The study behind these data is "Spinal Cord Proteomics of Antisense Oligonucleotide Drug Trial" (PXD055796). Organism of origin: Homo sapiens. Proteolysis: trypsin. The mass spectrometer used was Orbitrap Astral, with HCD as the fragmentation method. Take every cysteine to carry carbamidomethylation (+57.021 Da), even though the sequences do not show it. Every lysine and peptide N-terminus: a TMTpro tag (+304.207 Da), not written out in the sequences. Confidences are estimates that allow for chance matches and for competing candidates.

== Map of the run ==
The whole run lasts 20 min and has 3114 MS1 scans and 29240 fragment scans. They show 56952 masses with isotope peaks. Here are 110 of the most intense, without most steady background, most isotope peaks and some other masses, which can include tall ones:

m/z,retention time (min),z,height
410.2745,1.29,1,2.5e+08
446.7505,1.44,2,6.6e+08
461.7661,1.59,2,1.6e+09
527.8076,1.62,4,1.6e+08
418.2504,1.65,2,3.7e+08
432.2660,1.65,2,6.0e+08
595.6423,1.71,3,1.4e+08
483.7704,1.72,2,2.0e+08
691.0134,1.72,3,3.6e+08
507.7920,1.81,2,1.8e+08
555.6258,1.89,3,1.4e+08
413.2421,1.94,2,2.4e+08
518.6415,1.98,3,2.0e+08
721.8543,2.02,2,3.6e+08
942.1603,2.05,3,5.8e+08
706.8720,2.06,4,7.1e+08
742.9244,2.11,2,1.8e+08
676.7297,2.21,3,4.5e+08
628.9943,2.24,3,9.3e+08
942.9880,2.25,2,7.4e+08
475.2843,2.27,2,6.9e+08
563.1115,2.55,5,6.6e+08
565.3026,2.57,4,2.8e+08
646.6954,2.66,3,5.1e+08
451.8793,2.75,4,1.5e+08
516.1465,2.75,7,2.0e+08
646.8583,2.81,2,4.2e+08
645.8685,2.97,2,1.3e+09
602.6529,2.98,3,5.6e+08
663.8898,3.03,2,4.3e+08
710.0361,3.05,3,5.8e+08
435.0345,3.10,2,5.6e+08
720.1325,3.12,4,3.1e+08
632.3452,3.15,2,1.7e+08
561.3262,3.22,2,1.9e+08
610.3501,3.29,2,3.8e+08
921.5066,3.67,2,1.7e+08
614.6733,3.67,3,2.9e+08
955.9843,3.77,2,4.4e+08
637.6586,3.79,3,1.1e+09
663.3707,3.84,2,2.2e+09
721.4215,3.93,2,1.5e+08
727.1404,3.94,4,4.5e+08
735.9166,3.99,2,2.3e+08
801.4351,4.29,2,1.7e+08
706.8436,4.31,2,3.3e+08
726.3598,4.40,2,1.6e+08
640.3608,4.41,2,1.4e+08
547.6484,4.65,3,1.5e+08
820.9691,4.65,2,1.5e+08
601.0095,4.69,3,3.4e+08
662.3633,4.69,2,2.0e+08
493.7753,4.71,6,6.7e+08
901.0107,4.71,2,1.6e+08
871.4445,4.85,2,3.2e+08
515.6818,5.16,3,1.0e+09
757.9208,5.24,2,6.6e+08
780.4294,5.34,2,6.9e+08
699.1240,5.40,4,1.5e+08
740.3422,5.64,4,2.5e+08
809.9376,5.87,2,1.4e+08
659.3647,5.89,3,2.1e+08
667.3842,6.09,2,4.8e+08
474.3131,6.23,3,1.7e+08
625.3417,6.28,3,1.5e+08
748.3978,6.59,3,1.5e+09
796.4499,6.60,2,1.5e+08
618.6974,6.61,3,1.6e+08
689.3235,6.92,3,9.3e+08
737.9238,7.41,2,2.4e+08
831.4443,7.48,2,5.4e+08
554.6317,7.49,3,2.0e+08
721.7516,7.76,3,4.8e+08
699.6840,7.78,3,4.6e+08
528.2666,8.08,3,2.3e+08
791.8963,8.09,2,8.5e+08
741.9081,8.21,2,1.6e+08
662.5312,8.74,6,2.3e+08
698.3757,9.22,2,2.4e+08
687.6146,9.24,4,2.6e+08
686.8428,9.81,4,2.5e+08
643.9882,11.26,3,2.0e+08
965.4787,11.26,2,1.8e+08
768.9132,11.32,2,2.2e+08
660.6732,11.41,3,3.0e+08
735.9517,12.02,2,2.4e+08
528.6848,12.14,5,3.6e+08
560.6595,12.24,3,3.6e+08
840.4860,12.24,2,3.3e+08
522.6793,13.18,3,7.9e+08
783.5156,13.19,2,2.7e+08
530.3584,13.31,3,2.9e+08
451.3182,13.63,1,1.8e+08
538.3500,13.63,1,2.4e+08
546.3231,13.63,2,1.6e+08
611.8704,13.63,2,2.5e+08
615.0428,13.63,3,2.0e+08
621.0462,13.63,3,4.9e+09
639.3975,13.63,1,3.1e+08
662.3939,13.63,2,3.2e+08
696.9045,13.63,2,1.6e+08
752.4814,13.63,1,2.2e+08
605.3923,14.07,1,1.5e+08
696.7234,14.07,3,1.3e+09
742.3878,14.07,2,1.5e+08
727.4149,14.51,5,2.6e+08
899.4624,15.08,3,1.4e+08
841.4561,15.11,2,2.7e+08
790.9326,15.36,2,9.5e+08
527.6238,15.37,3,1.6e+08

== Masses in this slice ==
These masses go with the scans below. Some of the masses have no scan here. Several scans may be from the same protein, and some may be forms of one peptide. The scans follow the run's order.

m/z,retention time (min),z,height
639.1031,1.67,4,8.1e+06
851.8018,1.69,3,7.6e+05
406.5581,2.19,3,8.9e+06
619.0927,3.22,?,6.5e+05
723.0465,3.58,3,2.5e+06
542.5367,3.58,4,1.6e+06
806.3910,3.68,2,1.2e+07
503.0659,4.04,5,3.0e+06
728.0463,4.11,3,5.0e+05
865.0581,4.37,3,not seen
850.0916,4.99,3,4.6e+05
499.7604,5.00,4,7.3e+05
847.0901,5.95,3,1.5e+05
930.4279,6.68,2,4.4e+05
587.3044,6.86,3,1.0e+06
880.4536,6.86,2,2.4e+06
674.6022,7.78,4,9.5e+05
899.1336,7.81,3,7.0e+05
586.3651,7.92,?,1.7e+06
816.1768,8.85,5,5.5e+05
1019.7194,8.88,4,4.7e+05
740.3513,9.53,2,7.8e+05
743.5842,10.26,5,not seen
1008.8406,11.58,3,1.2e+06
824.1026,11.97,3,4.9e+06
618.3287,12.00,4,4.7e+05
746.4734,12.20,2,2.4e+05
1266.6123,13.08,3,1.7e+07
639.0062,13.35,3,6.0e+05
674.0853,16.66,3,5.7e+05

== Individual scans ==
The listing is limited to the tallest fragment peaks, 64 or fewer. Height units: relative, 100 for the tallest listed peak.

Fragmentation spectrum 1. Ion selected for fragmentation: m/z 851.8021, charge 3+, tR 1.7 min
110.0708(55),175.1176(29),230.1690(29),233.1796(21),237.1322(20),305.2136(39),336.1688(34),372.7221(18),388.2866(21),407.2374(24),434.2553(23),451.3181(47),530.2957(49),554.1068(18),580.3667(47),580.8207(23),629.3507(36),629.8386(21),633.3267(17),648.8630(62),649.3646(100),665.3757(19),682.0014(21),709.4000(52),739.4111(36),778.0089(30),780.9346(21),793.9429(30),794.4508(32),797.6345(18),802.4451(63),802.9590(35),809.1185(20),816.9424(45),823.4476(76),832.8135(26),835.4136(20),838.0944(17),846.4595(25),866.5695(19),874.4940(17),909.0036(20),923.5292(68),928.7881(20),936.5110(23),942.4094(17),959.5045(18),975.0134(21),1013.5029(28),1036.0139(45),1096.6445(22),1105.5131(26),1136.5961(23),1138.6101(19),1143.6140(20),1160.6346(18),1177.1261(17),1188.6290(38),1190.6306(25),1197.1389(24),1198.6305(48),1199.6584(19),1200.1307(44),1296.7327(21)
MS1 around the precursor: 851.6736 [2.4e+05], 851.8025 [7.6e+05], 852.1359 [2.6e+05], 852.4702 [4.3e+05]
Ions assigned:
| m/z | ion |
|---|---|
| 823.45 | y4+ |
| 648.86 | b6++ |
| 110.07 | Imm-H |
| 709.40 | y3+ |
| 530.30 | y6++ |
| 451.32 | y1+ |
| 580.37 | y2+ |
| 305.21 | tag ion |
| 739.41 | b8-NH3++ |
| 629.35 | y8++ |
| 336.17 | PTH internal |
| 580.82 | y7++ |
| 434.26 | b1+ |
| 1096.64 | b4+ |
| 1296.73 | b6+ |
| 835.41 | y12-H2O++ |
| 1143.61 | y7-NH3+ |
| 866.57 | b2+ |
| 1160.63 | y7+ |
Rank 1: EKTEAEPTHVNEEK
Conf.: 0.99
Protein: A-kinase anchor protein 12 (AKAP12, Q02952)

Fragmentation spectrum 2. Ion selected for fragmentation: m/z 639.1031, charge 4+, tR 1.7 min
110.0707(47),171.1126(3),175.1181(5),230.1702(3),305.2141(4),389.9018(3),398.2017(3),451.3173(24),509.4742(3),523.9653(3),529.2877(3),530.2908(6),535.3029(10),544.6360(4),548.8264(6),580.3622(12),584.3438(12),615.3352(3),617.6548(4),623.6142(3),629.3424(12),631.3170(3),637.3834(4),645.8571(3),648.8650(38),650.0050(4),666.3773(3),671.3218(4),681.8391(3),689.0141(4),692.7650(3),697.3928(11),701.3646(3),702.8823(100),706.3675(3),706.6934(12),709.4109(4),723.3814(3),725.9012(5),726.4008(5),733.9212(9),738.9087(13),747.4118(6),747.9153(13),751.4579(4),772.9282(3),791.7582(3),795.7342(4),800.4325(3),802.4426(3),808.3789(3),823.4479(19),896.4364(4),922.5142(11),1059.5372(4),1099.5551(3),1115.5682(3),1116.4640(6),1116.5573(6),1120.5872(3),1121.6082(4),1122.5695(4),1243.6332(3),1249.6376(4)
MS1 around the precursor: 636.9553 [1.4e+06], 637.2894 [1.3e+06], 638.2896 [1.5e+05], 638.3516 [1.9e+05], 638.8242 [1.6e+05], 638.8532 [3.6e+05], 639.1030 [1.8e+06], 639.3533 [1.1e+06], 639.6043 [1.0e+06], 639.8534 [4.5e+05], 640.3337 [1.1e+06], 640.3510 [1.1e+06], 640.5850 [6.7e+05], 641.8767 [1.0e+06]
Same neutral mass as scan 1, at another charge and at about the same time. Recurring here: that scan's b6++, y1+, y2+, y3+, y4+, y6++ and y8++.
Ions assigned:
| m/z | ion |
|---|---|
| 110.07 | Imm-H |
| 648.87 | b6++ |
| 451.32 | y1+ |
| 823.45 | y4+ |
| 738.91 | b8-H2O++ |
| 747.92 | b8++ |
| 629.34 | y8++ |
| 584.34 | b5++ |
| 580.36 | y2+ |
| 922.51 | y5+ |
| 697.39 | b7++ |
| 530.29 | y6++ |
| 548.83 | b4++ |
| 544.64 | b9+++ |
| 305.21 | tag ion |
| 709.41 | y3+ |
Rank 1: EKTEAEPTHVNEEK
Conf.: 0.99
Protein: A-kinase anchor protein 12 (AKAP12, Q02952)

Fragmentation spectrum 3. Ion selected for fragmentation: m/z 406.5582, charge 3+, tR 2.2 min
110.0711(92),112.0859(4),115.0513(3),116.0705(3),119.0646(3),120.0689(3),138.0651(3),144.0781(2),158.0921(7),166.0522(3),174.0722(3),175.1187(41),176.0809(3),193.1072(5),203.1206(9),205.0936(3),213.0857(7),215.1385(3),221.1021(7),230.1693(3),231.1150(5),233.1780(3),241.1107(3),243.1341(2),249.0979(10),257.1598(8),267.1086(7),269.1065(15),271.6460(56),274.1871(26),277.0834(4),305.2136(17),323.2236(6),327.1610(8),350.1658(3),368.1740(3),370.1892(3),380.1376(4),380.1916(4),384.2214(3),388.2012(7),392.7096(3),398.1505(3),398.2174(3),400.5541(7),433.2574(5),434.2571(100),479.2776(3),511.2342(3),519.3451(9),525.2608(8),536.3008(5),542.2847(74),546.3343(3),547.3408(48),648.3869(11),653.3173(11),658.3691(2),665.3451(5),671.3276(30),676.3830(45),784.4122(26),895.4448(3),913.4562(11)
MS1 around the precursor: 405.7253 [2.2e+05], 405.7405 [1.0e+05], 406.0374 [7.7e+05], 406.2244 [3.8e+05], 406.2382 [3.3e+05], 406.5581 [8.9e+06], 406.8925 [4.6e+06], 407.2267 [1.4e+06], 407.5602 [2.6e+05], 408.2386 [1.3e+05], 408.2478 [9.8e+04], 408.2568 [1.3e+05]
Ions assigned:
| m/z | ion |
|---|---|
| 434.26 | b1+ |
| 110.07 | Imm-H |
| 542.28 | y4+ |
| 271.65 | y4++ |
| 547.34 | b2+ |
| 676.38 | b3+ |
| 175.12 | y1+ |
| 671.33 | y5+ |
| 784.41 | y6+ |
| 274.19 | y2+ |
| 305.21 | tag ion |
| 269.11 | HM internal |
| 648.39 | a3+ |
| 653.32 | y5-H2O+ |
| 249.10 | EH-H2O internal |
| 519.35 | a2+ |
| 203.12 | MV-CO internal |
| 257.16 | y2-NH3+ |
| 327.16 | y5-H2O++ |
| 525.26 | y4-NH3+ |
| 388.20 | y3-NH3+ |
| 158.09 | y1-NH3+ |
| 400.55 | precursor-H2O+++ |
| 267.11 | EH internal |
| 231.12 | MV internal |
| 380.19 | LEH internal |
| 380.14 | EHM-H2O internal |
| 112.09 | Imm-R-NH3 |
| 392.71 | y6++ |
| 368.17 | HMV internal |
| 241.11 | HM-CO internal |
| 215.14 | LE-CO internal |
| 511.23 | LEHM internal |
| 398.15 | EHM internal |
| 398.22 | b4-H2O++ |
| 658.37 | b3-H2O+ |
| 243.13 | LE internal |
Rank 1: ELEHMVR
Conf.: 0.99
Protein: D-aminoacyl-tRNA deacylase 1 (DTD1, Q8TEA8)

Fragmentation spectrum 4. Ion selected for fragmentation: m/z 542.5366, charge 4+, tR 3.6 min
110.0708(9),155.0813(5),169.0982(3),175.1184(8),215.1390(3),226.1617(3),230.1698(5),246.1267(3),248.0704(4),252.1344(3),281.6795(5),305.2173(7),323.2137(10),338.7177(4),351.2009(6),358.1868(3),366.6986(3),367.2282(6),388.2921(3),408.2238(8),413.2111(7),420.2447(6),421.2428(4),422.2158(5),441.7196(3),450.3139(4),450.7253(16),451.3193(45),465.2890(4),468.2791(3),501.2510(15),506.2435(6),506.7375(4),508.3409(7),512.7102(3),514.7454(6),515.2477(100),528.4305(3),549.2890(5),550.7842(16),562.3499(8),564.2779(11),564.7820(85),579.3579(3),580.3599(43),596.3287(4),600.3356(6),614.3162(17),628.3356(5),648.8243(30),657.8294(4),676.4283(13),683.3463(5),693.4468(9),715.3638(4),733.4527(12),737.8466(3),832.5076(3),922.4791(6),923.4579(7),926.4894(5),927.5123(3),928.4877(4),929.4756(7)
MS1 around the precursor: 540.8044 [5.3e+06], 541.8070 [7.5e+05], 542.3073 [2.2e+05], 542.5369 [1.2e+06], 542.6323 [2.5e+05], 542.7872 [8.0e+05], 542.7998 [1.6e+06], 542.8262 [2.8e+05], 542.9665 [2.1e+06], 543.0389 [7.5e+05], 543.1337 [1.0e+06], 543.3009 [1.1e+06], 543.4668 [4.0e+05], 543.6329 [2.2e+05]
Ions assigned:
| m/z | ion |
|---|---|
| 515.25 | b7++ |
| 564.78 | b8++ |
| 451.32 | y1+ |
| 580.36 | y2+ |
| 648.82 | b10-H2O++ |
| 614.32 | b9++ |
| 450.73 | b6++ |
| 693.45 | y3+ |
| 110.07 | Imm-H |
| 562.35 | y2-H2O+ |
| 413.21 | b5-H2O++ |
| 600.34 | a3+ |
| 506.24 | b7-H2O++ |
| 628.34 | b3+ |
| 422.22 | b5++ |
| 281.68 | y2-H2O++ |
| 248.07 | SC internal |
| 715.36 | b4+ |
| 657.83 | b10++ |
| 506.74 | b7-NH3++ |
| 226.16 | y1++ |
| 737.85 | b11++ |
| 358.19 | b4++ |
| 441.72 | b6-H2O++ |
Rank 1: DAHSQGEVVSCLEK
Conf.: 0.99
Protein: Golgi apparatus protein 1 (GLG1, Q92896)

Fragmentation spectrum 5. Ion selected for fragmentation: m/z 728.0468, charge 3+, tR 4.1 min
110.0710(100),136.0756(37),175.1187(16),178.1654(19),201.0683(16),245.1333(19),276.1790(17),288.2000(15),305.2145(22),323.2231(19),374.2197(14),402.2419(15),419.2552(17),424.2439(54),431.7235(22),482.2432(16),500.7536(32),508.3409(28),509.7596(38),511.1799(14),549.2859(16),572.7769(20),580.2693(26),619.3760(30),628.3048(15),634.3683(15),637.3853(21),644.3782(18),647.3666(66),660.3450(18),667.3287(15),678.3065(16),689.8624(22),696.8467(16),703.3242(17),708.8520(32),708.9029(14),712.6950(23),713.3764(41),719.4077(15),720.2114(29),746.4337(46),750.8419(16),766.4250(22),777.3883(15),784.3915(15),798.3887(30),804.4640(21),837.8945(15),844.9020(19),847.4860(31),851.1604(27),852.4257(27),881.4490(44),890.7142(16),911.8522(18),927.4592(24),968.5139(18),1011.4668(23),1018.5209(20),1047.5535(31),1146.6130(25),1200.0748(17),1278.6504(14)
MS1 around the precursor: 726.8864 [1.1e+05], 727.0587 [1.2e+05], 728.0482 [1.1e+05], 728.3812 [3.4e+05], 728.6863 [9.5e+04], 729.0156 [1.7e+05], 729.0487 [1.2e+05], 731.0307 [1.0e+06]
Ions assigned:
| m/z | ion |
|---|---|
| 110.07 | Imm-H |
| 647.37 | b3+ |
| 746.43 | b4+ |
| 881.45 | y5+ |
| 509.76 | y6++ |
| 500.75 | y6-H2O++ |
| 708.85 | b10++ |
| 847.49 | b5+ |
| 1047.55 | b7-H2O+ |
| 619.38 | a3+ |
| 508.34 | y2+ |
| 1146.61 | b8-H2O+ |
| 305.21 | tag ion |
| 766.43 | y4+ |
| 637.39 | y3+ |
| 1018.52 | y6+ |
| 419.26 | b1+ |
| 837.89 | b12++ |
| 511.18 | HDEE internal |
Rank 1: NVEVTMSVHDEEGK
Conf.: 0.99
Protein: Dedicator of cytokinesis protein 5 (DOCK5, Q9H7D0)

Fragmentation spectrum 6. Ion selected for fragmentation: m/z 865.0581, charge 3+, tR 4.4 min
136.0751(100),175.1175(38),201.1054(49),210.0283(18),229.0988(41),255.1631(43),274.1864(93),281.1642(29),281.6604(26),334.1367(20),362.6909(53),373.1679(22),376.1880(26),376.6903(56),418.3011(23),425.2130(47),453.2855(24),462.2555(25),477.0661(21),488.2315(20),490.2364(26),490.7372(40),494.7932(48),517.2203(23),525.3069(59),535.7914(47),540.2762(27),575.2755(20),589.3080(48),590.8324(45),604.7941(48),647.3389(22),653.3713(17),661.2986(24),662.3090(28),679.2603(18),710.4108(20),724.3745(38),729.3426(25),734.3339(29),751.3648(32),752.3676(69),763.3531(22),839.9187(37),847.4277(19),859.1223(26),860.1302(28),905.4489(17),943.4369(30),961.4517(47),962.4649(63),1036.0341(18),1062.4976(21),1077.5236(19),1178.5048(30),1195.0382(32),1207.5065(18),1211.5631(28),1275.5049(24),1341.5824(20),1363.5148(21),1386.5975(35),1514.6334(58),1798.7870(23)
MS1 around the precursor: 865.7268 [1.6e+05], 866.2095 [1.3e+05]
Ions assigned:
| m/z | ion |
|---|---|
| 136.08 | Imm-Y |
| 274.19 | y2+ |
| 752.37 | b3+ |
| 962.46 | b5-H2O+ |
| 525.31 | b2-CH4SO+ |
| 1514.63 | y13+ |
| 376.69 | b3++ |
| 201.11 | PM-CO internal |
| 604.79 | b7++ |
| 589.31 | b2+ |
| 425.21 | b4++ |
| 961.45 | y9+ |
| 229.10 | PM internal |
| 490.74 | b5++ |
| 724.37 | a3+ |
| 175.12 | y1+ |
| 943.44 | y9-H2O+ |
| 662.31 | y6+ |
| 540.28 | b6++ |
| 763.35 | y7+ |
| 1062.50 | y10+ |
| 575.28 | y5+ |
Rank 1: M(ox)HYPMVEYCTPTTSGEDVR
Conf.: 0.99
Protein: Dystrophin (DMD, P11532)

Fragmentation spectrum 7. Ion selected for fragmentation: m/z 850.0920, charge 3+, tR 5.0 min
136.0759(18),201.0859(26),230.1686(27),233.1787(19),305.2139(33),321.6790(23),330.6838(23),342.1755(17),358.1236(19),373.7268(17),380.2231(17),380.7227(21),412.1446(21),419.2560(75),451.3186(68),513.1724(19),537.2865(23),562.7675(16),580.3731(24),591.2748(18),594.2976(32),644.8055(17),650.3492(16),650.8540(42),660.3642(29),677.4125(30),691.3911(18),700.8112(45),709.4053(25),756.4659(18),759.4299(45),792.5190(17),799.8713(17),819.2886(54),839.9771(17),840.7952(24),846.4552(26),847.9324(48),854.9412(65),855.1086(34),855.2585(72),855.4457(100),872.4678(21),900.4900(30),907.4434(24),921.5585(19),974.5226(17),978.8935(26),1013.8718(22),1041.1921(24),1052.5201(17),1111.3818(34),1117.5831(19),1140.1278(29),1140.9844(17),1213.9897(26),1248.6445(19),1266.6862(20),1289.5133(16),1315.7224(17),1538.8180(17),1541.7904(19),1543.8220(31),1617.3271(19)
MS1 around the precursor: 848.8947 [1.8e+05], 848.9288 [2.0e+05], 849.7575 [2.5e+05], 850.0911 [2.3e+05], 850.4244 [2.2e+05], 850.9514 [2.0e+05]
Ions assigned:
| m/z | ion |
|---|---|
| 855.45 | y4-NH3+ |
| 419.26 | b1+ |
| 451.32 | y1+ |
| 759.43 | b5+ |
| 305.21 | tag ion |
| 660.36 | b4+ |
| 709.41 | y3+ |
| 872.47 | y4+ |
| 691.39 | y3-H2O+ |
| 136.08 | Imm-Y |
| 342.18 | NNL internal |
Rank 1: NPGSVAENNLCSQYEEK as its M+1 isotope
Conf.: 0.90
Protein: Interferon-induced GTP-binding protein Mx1 (MX1, P20591)

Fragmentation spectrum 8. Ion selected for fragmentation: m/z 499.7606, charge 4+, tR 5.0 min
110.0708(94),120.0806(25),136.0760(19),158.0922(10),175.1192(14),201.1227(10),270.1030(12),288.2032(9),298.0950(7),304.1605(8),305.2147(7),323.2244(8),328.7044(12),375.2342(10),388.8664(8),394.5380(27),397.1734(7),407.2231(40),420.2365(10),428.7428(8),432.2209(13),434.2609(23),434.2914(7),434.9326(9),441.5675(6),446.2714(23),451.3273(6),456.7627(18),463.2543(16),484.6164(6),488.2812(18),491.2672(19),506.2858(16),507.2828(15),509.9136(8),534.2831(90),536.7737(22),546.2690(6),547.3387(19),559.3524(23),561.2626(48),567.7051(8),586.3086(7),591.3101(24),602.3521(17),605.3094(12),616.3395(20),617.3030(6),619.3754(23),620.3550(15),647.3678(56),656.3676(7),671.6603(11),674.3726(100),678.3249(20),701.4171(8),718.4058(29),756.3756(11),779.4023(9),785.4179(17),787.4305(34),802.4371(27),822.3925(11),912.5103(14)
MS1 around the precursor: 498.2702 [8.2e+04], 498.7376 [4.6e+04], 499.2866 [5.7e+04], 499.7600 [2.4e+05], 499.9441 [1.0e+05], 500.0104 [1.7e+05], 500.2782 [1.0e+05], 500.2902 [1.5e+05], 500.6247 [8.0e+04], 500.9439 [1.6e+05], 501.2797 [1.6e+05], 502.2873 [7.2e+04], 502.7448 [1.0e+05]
Ions assigned:
| m/z | ion |
|---|---|
| 110.07 | Imm-H |
| 561.26 | y4+ |
| 407.22 | b4++ |
| 787.43 | y6+ |
| 434.26 | b1+ |
| 536.77 | b6++ |
| 547.34 | b2+ |
| 456.76 | b5++ |
| 175.12 | y1+ |
| 912.51 | b5+ |
| 432.22 | y3+ |
| 605.31 | b7++ |
| 158.09 | y1-NH3+ |
| 304.16 | y2+ |
| 305.21 | tag ion |
| 441.57 | b8+++ |
Rank 1: ELHEVCHLLEQER
Conf.: 0.99
Protein: Rab GTPase-binding effector protein 1 (RABEP1, Q15276)

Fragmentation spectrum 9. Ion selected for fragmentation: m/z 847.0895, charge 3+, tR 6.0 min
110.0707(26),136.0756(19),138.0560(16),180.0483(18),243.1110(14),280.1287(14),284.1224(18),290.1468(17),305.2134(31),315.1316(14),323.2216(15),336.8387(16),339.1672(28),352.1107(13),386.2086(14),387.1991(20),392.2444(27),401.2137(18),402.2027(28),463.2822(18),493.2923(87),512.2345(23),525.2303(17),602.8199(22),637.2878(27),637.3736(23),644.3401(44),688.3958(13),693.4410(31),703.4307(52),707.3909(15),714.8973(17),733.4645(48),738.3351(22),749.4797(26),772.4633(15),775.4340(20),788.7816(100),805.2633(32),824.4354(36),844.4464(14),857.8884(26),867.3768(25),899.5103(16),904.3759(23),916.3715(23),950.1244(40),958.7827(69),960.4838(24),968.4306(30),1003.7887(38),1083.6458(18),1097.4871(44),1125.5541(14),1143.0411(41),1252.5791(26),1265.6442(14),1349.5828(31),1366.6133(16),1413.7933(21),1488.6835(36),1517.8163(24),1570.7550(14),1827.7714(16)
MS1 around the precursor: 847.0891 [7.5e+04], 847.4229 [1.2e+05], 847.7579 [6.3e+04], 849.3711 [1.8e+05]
Ions assigned:
| m/z | ion |
|---|---|
| 493.29 | b2+ |
| 703.43 | b4+ |
| 1349.58 | y12-NH3+ |
| 305.21 | tag ion |
| 968.43 | y8+ |
| 392.24 | b1+ |
| 1252.58 | y11+ |
| 867.38 | y7+ |
| 738.34 | y6+ |
| 136.08 | Imm-Y |
| 290.15 | y2+ |
| 1366.61 | y12+ |
| 772.46 | b5-H2O+ |
Rank 1: STPLSQPSANGVQTEGLDYDR
Conf.: 0.90
Protein: Protein enabled homolog (ENAH, Q8N8S7)

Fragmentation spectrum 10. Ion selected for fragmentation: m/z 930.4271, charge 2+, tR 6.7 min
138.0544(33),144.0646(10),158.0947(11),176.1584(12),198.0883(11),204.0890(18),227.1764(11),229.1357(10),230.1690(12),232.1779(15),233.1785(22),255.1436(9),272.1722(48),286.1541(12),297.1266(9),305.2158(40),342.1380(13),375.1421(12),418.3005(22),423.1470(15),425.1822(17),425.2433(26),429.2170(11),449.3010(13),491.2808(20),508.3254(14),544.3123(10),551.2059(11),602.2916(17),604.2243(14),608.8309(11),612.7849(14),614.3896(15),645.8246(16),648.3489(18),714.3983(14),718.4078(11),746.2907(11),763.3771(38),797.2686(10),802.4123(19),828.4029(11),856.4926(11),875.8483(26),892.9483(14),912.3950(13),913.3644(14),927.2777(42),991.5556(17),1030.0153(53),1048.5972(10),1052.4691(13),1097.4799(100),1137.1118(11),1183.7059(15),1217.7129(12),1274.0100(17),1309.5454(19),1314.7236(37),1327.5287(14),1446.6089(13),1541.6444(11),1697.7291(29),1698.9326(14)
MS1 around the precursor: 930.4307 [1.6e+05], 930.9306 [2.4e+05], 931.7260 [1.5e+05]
Ions assigned:
| m/z | ion |
|---|---|
| 1097.48 | y10+ |
| 305.22 | tag ion |
| 763.38 | b4+ |
| 418.30 | b1+ |
| 648.35 | b3+ |
| 1327.53 | y12+ |
| 375.14 | y3-NH3+ |
| 158.09 | y1-NH3+ |
Rank 1: LDDDGPYSGPFCGR
Conf.: 0.90
Protein: SAM domain-containing protein SAMSN-1 (SAMSN1, Q9NSI8)

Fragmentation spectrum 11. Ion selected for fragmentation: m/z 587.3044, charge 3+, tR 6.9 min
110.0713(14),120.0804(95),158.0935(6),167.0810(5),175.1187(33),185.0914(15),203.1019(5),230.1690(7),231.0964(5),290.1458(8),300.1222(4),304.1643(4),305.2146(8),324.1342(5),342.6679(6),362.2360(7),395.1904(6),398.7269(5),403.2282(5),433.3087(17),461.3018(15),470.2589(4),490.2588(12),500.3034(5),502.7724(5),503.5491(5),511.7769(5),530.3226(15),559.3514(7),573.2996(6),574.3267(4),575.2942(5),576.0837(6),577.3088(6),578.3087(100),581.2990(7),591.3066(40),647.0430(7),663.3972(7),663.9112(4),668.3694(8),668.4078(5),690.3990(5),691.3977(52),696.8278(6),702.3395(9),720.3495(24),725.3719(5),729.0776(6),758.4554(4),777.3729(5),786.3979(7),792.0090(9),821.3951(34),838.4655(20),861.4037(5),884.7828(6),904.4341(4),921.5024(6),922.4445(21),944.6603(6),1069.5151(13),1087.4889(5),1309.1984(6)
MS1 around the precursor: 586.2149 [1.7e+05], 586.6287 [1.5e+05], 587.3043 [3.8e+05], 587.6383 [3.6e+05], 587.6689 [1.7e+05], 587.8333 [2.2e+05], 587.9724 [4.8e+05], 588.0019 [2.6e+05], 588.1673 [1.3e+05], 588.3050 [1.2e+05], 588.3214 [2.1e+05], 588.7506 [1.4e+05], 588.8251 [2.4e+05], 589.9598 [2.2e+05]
Ions assigned:
| m/z | ion |
|---|---|
| 578.31 | b3+ |
| 120.08 | Imm-F |
| 691.40 | b4+ |
| 591.31 | y5+ |
| 821.40 | y7+ |
| 175.12 | y1+ |
| 720.35 | y6+ |
| 922.44 | y8+ |
| 838.47 | b5+ |
| 185.09 | TT-H2O internal |
| 1069.52 | y9+ |
| 490.26 | y4+ |
| 702.34 | y6-H2O+ |
| 290.15 | y2+ |
| 305.21 | tag ion |
| 581.30 | precursor-H2O+++ |
| 663.40 | a4+ |
| 158.09 | y1-NH3+ |
| 573.30 | y5-H2O+ |
| 921.50 | b6-H2O+ |
| 203.10 | TT internal |
| 403.23 | y3+ |
| 231.10 | TE internal |
| 904.43 | y8-H2O+ |
Rank 1: TGDIFTTETSIDR
Conf.: 0.99
Protein: Protocadherin-1 (PCDH1, Q08174)

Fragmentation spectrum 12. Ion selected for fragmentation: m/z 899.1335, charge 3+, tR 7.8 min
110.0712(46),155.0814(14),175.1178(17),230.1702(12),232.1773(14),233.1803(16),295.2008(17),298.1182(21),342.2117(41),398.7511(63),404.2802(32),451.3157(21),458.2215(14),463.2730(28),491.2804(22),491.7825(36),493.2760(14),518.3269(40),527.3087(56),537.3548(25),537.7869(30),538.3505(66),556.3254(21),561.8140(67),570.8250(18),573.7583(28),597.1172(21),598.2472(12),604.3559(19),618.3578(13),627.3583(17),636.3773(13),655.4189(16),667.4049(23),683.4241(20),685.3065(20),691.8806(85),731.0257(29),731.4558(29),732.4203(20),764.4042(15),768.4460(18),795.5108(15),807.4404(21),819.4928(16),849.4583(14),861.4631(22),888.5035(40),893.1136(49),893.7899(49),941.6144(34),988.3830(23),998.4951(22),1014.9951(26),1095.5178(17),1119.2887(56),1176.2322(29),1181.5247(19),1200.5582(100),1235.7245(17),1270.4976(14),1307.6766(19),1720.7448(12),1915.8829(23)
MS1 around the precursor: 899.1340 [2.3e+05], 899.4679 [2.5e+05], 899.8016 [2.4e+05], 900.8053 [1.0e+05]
Ions assigned:
| m/z | ion |
|---|---|
| 1200.56 | y8+ |
| 691.88 | b10++ |
| 561.81 | b8-H2O++ |
| 538.35 | y2+ |
| 398.75 | b4++ |
| 527.31 | b7++ |
| 110.07 | Imm-H |
| 342.21 | b3++ |
| 491.78 | b6++ |
| 463.27 | b5++ |
| 1015.00 | b16++ |
| 667.40 | y3+ |
| 998.50 | y6+ |
| 451.32 | y1+ |
| 683.42 | b3+ |
| 768.45 | y4+ |
| 570.83 | b8++ |
| 627.36 | b9++ |
| 1095.52 | y7-H2O+ |
| 1235.72 | b9-H2O+ |
| 655.42 | a3+ |
| 493.28 | LHLE internal |
| 849.46 | b13++ |
| 618.36 | b9-H2O++ |
Rank 1: QLHLEGASLELSDDDTESK
Conf.: 0.99
Protein: Myosin-10 (MYH10, P35580)

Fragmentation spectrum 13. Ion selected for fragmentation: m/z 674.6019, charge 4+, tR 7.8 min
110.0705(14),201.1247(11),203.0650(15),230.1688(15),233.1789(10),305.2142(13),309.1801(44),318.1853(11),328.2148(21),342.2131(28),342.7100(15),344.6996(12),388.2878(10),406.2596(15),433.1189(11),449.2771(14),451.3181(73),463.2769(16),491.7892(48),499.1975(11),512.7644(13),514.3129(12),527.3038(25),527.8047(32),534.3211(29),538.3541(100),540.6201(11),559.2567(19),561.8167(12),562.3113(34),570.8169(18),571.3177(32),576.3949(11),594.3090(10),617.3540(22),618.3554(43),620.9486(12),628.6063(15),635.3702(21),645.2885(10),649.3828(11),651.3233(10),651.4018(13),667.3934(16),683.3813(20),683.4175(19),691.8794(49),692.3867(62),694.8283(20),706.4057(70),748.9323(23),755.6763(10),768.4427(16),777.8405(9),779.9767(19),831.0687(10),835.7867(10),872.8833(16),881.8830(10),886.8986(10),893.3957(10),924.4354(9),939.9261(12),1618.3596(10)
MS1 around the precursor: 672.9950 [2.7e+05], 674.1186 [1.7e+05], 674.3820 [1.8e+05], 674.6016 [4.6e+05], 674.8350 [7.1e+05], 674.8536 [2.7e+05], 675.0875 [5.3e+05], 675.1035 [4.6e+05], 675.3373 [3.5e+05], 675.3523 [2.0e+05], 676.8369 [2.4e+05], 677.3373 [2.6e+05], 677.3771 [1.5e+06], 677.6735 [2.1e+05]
Same neutral mass as scan 12, in a different charge state and at about the same time. The peaks in common include that scan's b6++, b7++, b8++, b10++, y1+, y2+, y3+ and y4+.
Ions assigned:
| m/z | ion |
|---|---|
| 538.35 | y2+ |
| 451.32 | y1+ |
| 692.39 | b10++ 13C |
| 691.88 | b10++ |
| 491.79 | b6++ |
| 618.36 | b9-H2O++ |
| 562.31 | b8-NH3++ |
| 527.80 | b7++ 13C |
| 342.21 | b3++ |
| 527.30 | b7++ |
| 683.38 | b10-NH3++ |
| 683.42 | b3+ |
| 570.82 | b8++ |
| 667.39 | y3+ |
| 768.44 | y4+ |
| 463.28 | b5++ |
| 203.07 | SD internal |
| 110.07 | Imm-H |
| 305.21 | tag ion |
| 561.82 | b8-H2O++ |
| 649.38 | y3-H2O+ |
| 433.12 | SDDD internal |
| 201.12 | SL internal |
Rank 1: QLHLEGASLELSDDDTESK
Conf.: 0.99
Protein: Myosin-10 (MYH10, P35580)

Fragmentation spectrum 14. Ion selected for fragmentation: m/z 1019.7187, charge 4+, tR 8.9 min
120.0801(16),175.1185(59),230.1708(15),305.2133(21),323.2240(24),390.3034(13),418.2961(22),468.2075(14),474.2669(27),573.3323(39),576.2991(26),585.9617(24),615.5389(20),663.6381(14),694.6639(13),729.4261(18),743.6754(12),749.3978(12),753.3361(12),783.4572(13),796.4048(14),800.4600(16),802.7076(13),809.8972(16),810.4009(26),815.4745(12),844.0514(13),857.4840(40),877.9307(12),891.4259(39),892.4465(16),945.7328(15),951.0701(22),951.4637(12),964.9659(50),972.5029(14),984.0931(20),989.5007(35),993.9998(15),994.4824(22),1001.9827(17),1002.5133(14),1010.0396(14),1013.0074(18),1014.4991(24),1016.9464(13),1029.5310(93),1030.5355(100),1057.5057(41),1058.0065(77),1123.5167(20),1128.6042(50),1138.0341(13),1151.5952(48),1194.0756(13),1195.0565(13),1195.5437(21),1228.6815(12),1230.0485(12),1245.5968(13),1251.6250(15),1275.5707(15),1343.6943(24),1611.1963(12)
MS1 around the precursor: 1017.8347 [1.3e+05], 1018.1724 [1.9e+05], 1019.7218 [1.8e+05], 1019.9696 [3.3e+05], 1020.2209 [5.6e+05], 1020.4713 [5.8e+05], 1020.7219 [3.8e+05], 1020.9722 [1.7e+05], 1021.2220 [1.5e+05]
Ions assigned:
| m/z | ion |
|---|---|
| 1030.54 | y11+ 13C |
| 1029.53 | y11+ |
| 1058.01 | b16++ 13C |
| 175.12 | y1+ |
| 1128.60 | y12+ |
| 964.97 | b14++ |
| 1151.60 | b7+ |
| 1057.51 | b16++ |
| 857.48 | y9+ |
| 891.43 | b13++ |
| 573.33 | y5+ |
| 474.27 | y4+ |
| 576.30 | b7++ |
| 810.40 | b12++ 13C |
| 418.30 | b1+ |
| 305.21 | tag ion |
| 729.43 | y7+ |
| 800.46 | y8+ |
| 809.90 | b12++ |
| 120.08 | Imm-F |
| 468.21 | PPSGE internal |
| 972.50 | y10+ |
| 390.30 | a1+ |
Rank 1: LVHDMNHPPSGEYFGQCGGCGEDVVGDGAGVVALDR
Conf.: 0.90
Protein: Thyroid receptor-interacting protein 6 (TRIP6, Q15654)

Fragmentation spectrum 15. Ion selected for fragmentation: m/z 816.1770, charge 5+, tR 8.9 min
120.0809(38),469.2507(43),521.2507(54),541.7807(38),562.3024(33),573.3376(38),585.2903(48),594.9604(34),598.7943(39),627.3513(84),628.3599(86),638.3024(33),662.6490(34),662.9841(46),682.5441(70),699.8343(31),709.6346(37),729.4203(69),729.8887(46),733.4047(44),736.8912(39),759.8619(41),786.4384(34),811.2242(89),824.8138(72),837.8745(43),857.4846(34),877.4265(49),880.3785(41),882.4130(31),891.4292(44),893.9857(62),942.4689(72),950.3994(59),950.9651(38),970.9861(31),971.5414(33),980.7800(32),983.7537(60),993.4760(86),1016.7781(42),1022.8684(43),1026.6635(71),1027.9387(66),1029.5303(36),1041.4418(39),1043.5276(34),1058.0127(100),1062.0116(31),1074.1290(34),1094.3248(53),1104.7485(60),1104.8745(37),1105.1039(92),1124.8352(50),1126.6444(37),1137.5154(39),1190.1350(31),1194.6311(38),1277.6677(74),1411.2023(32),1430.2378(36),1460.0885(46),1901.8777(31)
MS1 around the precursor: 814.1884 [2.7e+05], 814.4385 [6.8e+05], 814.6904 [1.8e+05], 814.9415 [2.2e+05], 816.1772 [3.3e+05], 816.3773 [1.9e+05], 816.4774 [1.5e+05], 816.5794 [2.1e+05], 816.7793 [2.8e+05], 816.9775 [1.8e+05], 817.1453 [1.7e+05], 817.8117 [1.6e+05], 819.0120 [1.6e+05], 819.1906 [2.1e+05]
Ions assigned:
| m/z | ion |
|---|---|
| 993.48 | b15++ |
| 729.42 | y7+ |
| 950.40 | b23+++ |
| 662.98 | b15+++ 13C |
| 891.43 | b13++ |
| 1137.52 | b17++ |
| 120.08 | Imm-F |
| 573.34 | y5+ |
| 1029.53 | y11+ |
| 662.65 | b15+++ |
| 857.48 | y9+ |
| 882.41 | b13-H2O++ |
Rank 1: LVHDMNHPPSGEYFGQCGGCGEDVVGDGAGVVALDR as its M+1 isotope
Conf.: 0.55
Other contenders: something else, probability 0.45
Protein: Thyroid receptor-interacting protein 6 (TRIP6, Q15654), if the peptide is right

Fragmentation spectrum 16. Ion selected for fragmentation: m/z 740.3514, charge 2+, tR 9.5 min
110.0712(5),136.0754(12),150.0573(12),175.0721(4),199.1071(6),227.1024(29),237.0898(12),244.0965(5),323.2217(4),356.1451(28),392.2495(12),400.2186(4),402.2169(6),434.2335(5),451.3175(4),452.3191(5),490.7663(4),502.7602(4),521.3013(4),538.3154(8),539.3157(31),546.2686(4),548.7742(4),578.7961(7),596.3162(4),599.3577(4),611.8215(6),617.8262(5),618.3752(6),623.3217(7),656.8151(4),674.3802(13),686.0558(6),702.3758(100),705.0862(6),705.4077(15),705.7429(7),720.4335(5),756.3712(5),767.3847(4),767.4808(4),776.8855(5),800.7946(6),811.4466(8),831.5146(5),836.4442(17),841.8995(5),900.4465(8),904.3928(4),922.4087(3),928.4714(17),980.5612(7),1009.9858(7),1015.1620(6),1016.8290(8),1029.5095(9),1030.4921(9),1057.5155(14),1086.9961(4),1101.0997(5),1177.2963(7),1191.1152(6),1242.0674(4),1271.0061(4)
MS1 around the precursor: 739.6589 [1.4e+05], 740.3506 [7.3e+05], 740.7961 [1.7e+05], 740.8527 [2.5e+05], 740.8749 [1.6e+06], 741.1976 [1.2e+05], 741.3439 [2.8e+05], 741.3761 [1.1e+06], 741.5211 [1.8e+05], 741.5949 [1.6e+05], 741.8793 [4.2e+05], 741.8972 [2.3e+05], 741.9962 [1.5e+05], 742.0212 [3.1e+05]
Ions assigned:
| m/z | ion |
|---|---|
| 702.38 | b3+ |
| 539.32 | b2+ |
| 356.15 | PEE internal |
| 928.47 | b5+ |
| 1057.52 | b6+ |
| 674.38 | a3+ |
| 150.06 | y1+ |
| 237.09 | y2+ |
| 136.08 | Imm-Y |
| 392.25 | b1+ |
| 521.30 | b2-H2O+ |
Rank 1: SFYPEEVSSM
Conf.: 0.99
Protein: Heat shock cognate 71 kDa protein (HSPA8, P11142)

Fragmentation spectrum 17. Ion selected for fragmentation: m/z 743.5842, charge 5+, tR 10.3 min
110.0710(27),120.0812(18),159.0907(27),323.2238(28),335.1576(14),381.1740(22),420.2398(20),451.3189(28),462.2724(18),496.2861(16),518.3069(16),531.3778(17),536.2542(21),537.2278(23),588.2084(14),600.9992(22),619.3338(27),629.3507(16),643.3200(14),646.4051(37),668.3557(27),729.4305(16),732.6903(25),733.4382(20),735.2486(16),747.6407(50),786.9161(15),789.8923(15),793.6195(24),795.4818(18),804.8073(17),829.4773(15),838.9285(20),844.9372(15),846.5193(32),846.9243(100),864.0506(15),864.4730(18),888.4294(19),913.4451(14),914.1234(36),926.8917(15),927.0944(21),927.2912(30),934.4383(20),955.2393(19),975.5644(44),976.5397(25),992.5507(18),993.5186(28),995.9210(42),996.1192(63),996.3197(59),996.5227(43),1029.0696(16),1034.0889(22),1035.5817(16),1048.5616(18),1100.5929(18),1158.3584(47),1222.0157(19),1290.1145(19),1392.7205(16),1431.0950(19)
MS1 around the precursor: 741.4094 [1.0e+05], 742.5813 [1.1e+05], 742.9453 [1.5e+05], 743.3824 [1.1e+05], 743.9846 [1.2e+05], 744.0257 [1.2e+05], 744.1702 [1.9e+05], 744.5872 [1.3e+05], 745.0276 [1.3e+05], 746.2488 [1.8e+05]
Ions assigned:
| m/z | ion |
|---|---|
| 846.92 | y12++ |
| 975.56 | b6+ |
| 646.41 | b3+ |
| 846.52 | b5+ |
| 451.32 | y1+ |
| 619.33 | y8++ |
| 381.17 | EPPG internal |
| 733.44 | b4+ |
| 531.38 | b2+ |
Rank 1: LLDSLEPPGEPGPSTNIPENDTVDGREEK
Conf.: 0.90
Protein: Protein TFG (TFG, Q92734)

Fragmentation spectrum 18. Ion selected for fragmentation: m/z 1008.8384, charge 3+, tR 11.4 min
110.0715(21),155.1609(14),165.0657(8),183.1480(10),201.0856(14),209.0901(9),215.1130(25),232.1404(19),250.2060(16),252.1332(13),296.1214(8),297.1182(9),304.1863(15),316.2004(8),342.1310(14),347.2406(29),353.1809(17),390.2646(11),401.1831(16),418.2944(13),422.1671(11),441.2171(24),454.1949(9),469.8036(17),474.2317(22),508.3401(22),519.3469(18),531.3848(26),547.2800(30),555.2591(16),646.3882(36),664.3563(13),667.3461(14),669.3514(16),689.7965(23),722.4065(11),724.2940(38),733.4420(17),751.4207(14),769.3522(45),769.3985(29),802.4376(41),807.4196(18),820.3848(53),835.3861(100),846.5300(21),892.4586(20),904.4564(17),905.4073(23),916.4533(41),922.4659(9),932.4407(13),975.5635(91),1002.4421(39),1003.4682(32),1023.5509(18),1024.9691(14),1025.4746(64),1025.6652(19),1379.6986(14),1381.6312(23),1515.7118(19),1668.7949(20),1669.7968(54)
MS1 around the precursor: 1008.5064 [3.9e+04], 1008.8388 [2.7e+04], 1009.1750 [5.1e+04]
Compared with scan 17, this peptide measures about 689.39 Da lighter. The peaks in common include scan 17's b2+, b4+, b5+ and b6+.
Ions assigned:
| m/z | ion |
|---|---|
| 835.39 | y16++ |
| 975.56 | b6+ |
| 1025.47 | y20++ |
| 1669.80 | y16+ |
| 1002.44 | y9+ |
| 547.28 | y5+ |
| 531.38 | b2+ |
| 215.11 | y2-NH3+ |
| 905.41 | y8+ |
| 846.53 | b5+ |
| 1515.71 | y14+ |
| 232.14 | y2+ |
| 733.44 | b4+ |
| 418.29 | b1+ |
| 252.13 | PPG internal |
Rank 1: LLDSLEPPGEPGPSTN(deam)IPENDTVDGR
Conf.: 0.70
Other contenders: LLDSLEPPGEPGPSTNIPENDTVDGR as its M+1 isotope, probability 0.10; something else, probability 0.20
The 1 Da shift has two readings: isotope or deamidation.
Protein: Protein TFG (TFG, Q92734), if the peptide is right

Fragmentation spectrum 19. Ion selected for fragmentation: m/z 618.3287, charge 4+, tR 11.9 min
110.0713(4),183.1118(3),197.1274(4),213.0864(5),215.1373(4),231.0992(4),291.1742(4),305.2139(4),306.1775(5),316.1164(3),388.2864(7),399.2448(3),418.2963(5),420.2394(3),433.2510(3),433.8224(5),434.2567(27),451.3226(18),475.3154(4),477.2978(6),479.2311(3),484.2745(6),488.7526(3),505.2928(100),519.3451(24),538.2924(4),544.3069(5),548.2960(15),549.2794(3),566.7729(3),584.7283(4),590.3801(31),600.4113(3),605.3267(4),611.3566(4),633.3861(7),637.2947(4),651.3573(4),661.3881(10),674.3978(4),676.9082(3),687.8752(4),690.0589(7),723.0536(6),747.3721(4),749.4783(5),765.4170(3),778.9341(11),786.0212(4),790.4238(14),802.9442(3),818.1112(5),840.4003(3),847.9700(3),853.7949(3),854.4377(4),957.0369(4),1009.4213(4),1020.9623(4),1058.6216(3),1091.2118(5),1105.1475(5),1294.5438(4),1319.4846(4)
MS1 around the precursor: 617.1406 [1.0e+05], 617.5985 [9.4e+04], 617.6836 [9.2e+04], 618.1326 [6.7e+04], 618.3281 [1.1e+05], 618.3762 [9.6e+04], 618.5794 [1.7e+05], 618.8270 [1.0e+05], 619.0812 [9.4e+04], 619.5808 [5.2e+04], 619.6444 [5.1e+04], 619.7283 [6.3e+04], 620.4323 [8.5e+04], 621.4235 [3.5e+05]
Ions assigned:
| m/z | ion |
|---|---|
| 434.26 | b1+ |
| 451.32 | y1+ |
| 548.30 | b2+ |
| 790.42 | b4+ |
| 661.39 | b3+ |
| 633.39 | a3+ |
| 484.27 | LQLE internal |
| 306.18 | y2++ |
| 305.21 | tag ion |
| 854.44 | y4+ |
| 605.33 | y7++ |
| 611.36 | y2+ |
Rank 1: ENLEETLQLEIENCK
Conf.: 0.99
Protein: Rab GTPase-binding effector protein 1 (RABEP1, Q15276)

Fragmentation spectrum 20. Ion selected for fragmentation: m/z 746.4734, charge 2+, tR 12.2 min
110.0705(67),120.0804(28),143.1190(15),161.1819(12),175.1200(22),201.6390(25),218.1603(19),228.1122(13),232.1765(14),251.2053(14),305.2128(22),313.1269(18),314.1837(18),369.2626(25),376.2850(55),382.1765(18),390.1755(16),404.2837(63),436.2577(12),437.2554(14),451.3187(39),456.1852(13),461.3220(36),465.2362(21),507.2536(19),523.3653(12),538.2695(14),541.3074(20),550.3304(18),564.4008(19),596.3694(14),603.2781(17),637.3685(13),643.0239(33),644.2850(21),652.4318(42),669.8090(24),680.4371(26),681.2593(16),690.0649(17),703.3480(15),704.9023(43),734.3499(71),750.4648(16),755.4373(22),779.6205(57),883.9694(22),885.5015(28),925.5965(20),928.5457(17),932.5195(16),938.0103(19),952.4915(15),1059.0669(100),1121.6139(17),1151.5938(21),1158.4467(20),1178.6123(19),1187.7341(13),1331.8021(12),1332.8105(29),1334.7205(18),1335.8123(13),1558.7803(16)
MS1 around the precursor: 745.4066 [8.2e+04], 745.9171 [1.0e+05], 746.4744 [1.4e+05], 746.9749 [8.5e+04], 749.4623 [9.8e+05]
Ions assigned:
| m/z | ion |
|---|---|
| 404.28 | b1+ |
| 376.29 | a1+ |
| 652.43 | a3+ |
| 451.32 | y1+ |
| 120.08 | Imm-F |
| 680.44 | b3+ |
| 305.21 | tag ion |
| 925.60 | y5+ |
| 564.40 | y2+ |
| 928.55 | b5+ |
Rank 1: VYLFTIK
Conf.: 0.95
Protein: Integrin alpha-2 (ITGA2, P17301)

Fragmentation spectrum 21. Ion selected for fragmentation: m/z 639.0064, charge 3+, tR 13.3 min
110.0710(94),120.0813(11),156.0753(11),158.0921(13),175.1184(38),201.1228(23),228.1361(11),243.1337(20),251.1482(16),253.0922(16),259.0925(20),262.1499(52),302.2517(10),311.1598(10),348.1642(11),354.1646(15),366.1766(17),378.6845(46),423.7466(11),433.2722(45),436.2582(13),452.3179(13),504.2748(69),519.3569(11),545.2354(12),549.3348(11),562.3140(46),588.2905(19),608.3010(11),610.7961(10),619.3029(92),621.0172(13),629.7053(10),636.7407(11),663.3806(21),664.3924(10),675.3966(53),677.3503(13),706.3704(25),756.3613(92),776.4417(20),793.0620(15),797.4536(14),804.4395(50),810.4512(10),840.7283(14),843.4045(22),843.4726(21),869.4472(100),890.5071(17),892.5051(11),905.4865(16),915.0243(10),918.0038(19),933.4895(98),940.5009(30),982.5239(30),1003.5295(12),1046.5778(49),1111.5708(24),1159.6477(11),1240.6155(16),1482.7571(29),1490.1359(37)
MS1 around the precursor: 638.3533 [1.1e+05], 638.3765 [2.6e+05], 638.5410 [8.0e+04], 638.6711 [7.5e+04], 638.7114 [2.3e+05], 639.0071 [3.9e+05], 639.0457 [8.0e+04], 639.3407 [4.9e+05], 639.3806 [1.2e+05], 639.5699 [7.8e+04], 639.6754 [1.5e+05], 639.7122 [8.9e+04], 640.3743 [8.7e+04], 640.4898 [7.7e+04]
Ions assigned:
| m/z | ion |
|---|---|
| 869.45 | y7+ |
| 933.49 | b5+ |
| 110.07 | Imm-H |
| 756.36 | y6+ |
| 619.30 | y5+ |
| 504.27 | y4+ |
| 675.40 | b3+ |
| 262.15 | y2+ |
| 804.44 | b4+ |
| 378.68 | y6++ |
| 562.31 | b2+ |
| 433.27 | b1+ |
| 175.12 | y1+ |
| 982.52 | y8+ |
| 706.37 | b9++ |
| 1111.57 | y9+ |
| 243.13 | EL internal |
| 259.09 | EE internal |
| 776.44 | a4+ |
| 366.18 | LHD internal |
| 905.49 | a5+ |
| 1240.62 | y10+ |
| 253.09 | HD internal |
| 251.15 | LH internal |
| 677.35 | y11++ |
| 158.09 | y1-NH3+ |
| 1159.65 | b7+ |
Rank 1: QELEEILHDLESR
Conf.: 0.99
Protein: Myosin-10 (MYH10, P35580)

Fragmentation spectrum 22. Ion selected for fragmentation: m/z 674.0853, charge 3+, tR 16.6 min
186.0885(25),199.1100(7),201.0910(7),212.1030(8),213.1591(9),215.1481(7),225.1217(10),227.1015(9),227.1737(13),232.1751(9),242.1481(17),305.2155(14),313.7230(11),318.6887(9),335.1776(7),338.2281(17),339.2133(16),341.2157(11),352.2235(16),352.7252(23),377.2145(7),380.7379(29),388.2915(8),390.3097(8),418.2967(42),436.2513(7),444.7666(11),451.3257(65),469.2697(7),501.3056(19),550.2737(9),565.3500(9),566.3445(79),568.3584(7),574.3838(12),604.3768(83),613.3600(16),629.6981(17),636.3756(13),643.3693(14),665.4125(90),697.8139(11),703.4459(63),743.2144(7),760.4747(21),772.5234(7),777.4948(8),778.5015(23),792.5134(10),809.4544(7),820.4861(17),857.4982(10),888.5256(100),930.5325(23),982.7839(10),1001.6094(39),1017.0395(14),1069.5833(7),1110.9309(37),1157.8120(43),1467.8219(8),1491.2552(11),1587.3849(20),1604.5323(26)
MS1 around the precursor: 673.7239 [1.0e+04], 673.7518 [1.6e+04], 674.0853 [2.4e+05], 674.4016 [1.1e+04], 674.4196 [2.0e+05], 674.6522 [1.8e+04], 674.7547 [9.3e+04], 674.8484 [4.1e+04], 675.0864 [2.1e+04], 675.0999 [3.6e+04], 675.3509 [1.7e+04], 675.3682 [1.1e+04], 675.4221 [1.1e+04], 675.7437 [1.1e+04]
Ions assigned:
| m/z | ion |
|---|---|
| 888.53 | b5+ |
| 665.41 | y3+ |
| 604.38 | b2+ |
| 566.34 | y2+ |
| 451.33 | y1+ |
| 703.45 | b3+ |
| 418.30 | b1+ |
| 1001.61 | b6+ |
| 186.09 | GQ internal |
| 778.50 | y4+ |
| 760.47 | b4+ |
| 242.15 | QL internal |
| 305.22 | tag ion |
| 227.17 | LL internal |
| 341.22 | QLV internal |
| 213.16 | LV internal |
| 390.31 | a1+ |
Rank 1: LWVGQLLQLVDK
Conf.: 0.99
Protein: [F-actin]-monooxygenase MICAL1 (MICAL1, Q8TDZ2)

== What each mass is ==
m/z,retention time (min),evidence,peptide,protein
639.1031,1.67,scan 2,EKTEAEPTHVNEEK,AKAP12
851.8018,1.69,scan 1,EKTEAEPTHVNEEK,AKAP12
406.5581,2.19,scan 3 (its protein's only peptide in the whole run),ELEHMVR,DTD1 (rests on one peptide)
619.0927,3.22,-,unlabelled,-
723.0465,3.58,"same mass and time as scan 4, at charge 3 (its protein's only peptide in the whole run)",DAHSQGEVVSCLEK,GLG1 (rests on one peptide)
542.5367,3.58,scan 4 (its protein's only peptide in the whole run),DAHSQGEVVSCLEK,GLG1 (rests on one peptide)
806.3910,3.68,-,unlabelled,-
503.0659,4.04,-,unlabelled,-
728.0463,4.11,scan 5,NVEVTMSVHDEEGK,DOCK5
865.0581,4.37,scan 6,M(ox)HYPMVEYCTPTTSGEDVR,DMD
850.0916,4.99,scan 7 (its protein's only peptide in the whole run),NPGSVAENNLCSQYEEK as its M+1 isotope,MX1 (rests on one peptide)
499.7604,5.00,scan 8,ELHEVCHLLEQER,RABEP1
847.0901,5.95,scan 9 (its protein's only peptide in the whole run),STPLSQPSANGVQTEGLDYDR,ENAH (rests on one peptide)
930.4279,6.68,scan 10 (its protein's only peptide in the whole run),LDDDGPYSGPFCGR,SAMSN1 (rests on one peptide)
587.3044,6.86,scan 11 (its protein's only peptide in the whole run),TGDIFTTETSIDR,PCDH1 (rests on one peptide)
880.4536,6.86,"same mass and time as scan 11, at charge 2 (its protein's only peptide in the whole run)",TGDIFTTETSIDR,PCDH1 (rests on one peptide)
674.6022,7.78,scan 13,QLHLEGASLELSDDDTESK,MYH10
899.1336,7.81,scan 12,QLHLEGASLELSDDDTESK,MYH10
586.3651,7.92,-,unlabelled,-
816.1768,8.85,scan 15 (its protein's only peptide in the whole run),LVHDMNHPPSGEYFGQCGGCGEDVVGDGAGVVALDR as its M+1 isotope (uncertain),"TRIP6, if the peptide is right (rests on one peptide)"
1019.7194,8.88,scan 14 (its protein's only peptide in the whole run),LVHDMNHPPSGEYFGQCGGCGEDVVGDGAGVVALDR,TRIP6 (rests on one peptide)
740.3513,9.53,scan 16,SFYPEEVSSM,HSPA8
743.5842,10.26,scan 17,LLDSLEPPGEPGPSTNIPENDTVDGREEK,TFG
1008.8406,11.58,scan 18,LLDSLEPPGEPGPSTN(deam)IPENDTVDGR (uncertain),"TFG, if the peptide is right"
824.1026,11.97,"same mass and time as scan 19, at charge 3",ENLEETLQLEIENCK,RABEP1
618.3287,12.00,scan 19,ENLEETLQLEIENCK,RABEP1
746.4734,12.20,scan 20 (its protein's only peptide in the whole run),VYLFTIK,ITGA2 (rests on one peptide)
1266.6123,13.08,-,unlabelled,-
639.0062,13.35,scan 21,QELEEILHDLESR,MYH10
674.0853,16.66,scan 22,LWVGQLLQLVDK,MICAL1

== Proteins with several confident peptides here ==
- Scans 8 and 19: 2 peptides of Rab GTPase-binding effector protein 1 (RABEP1, Q15276). These scans cover residues 258-270 and 721-735 of its 862 residues.
- Scans 12, 13 and 21: 2 peptides of Myosin-10 (MYH10, P35580). These scans cover residues 918-930 and 1945-1963 of its 1976 residues.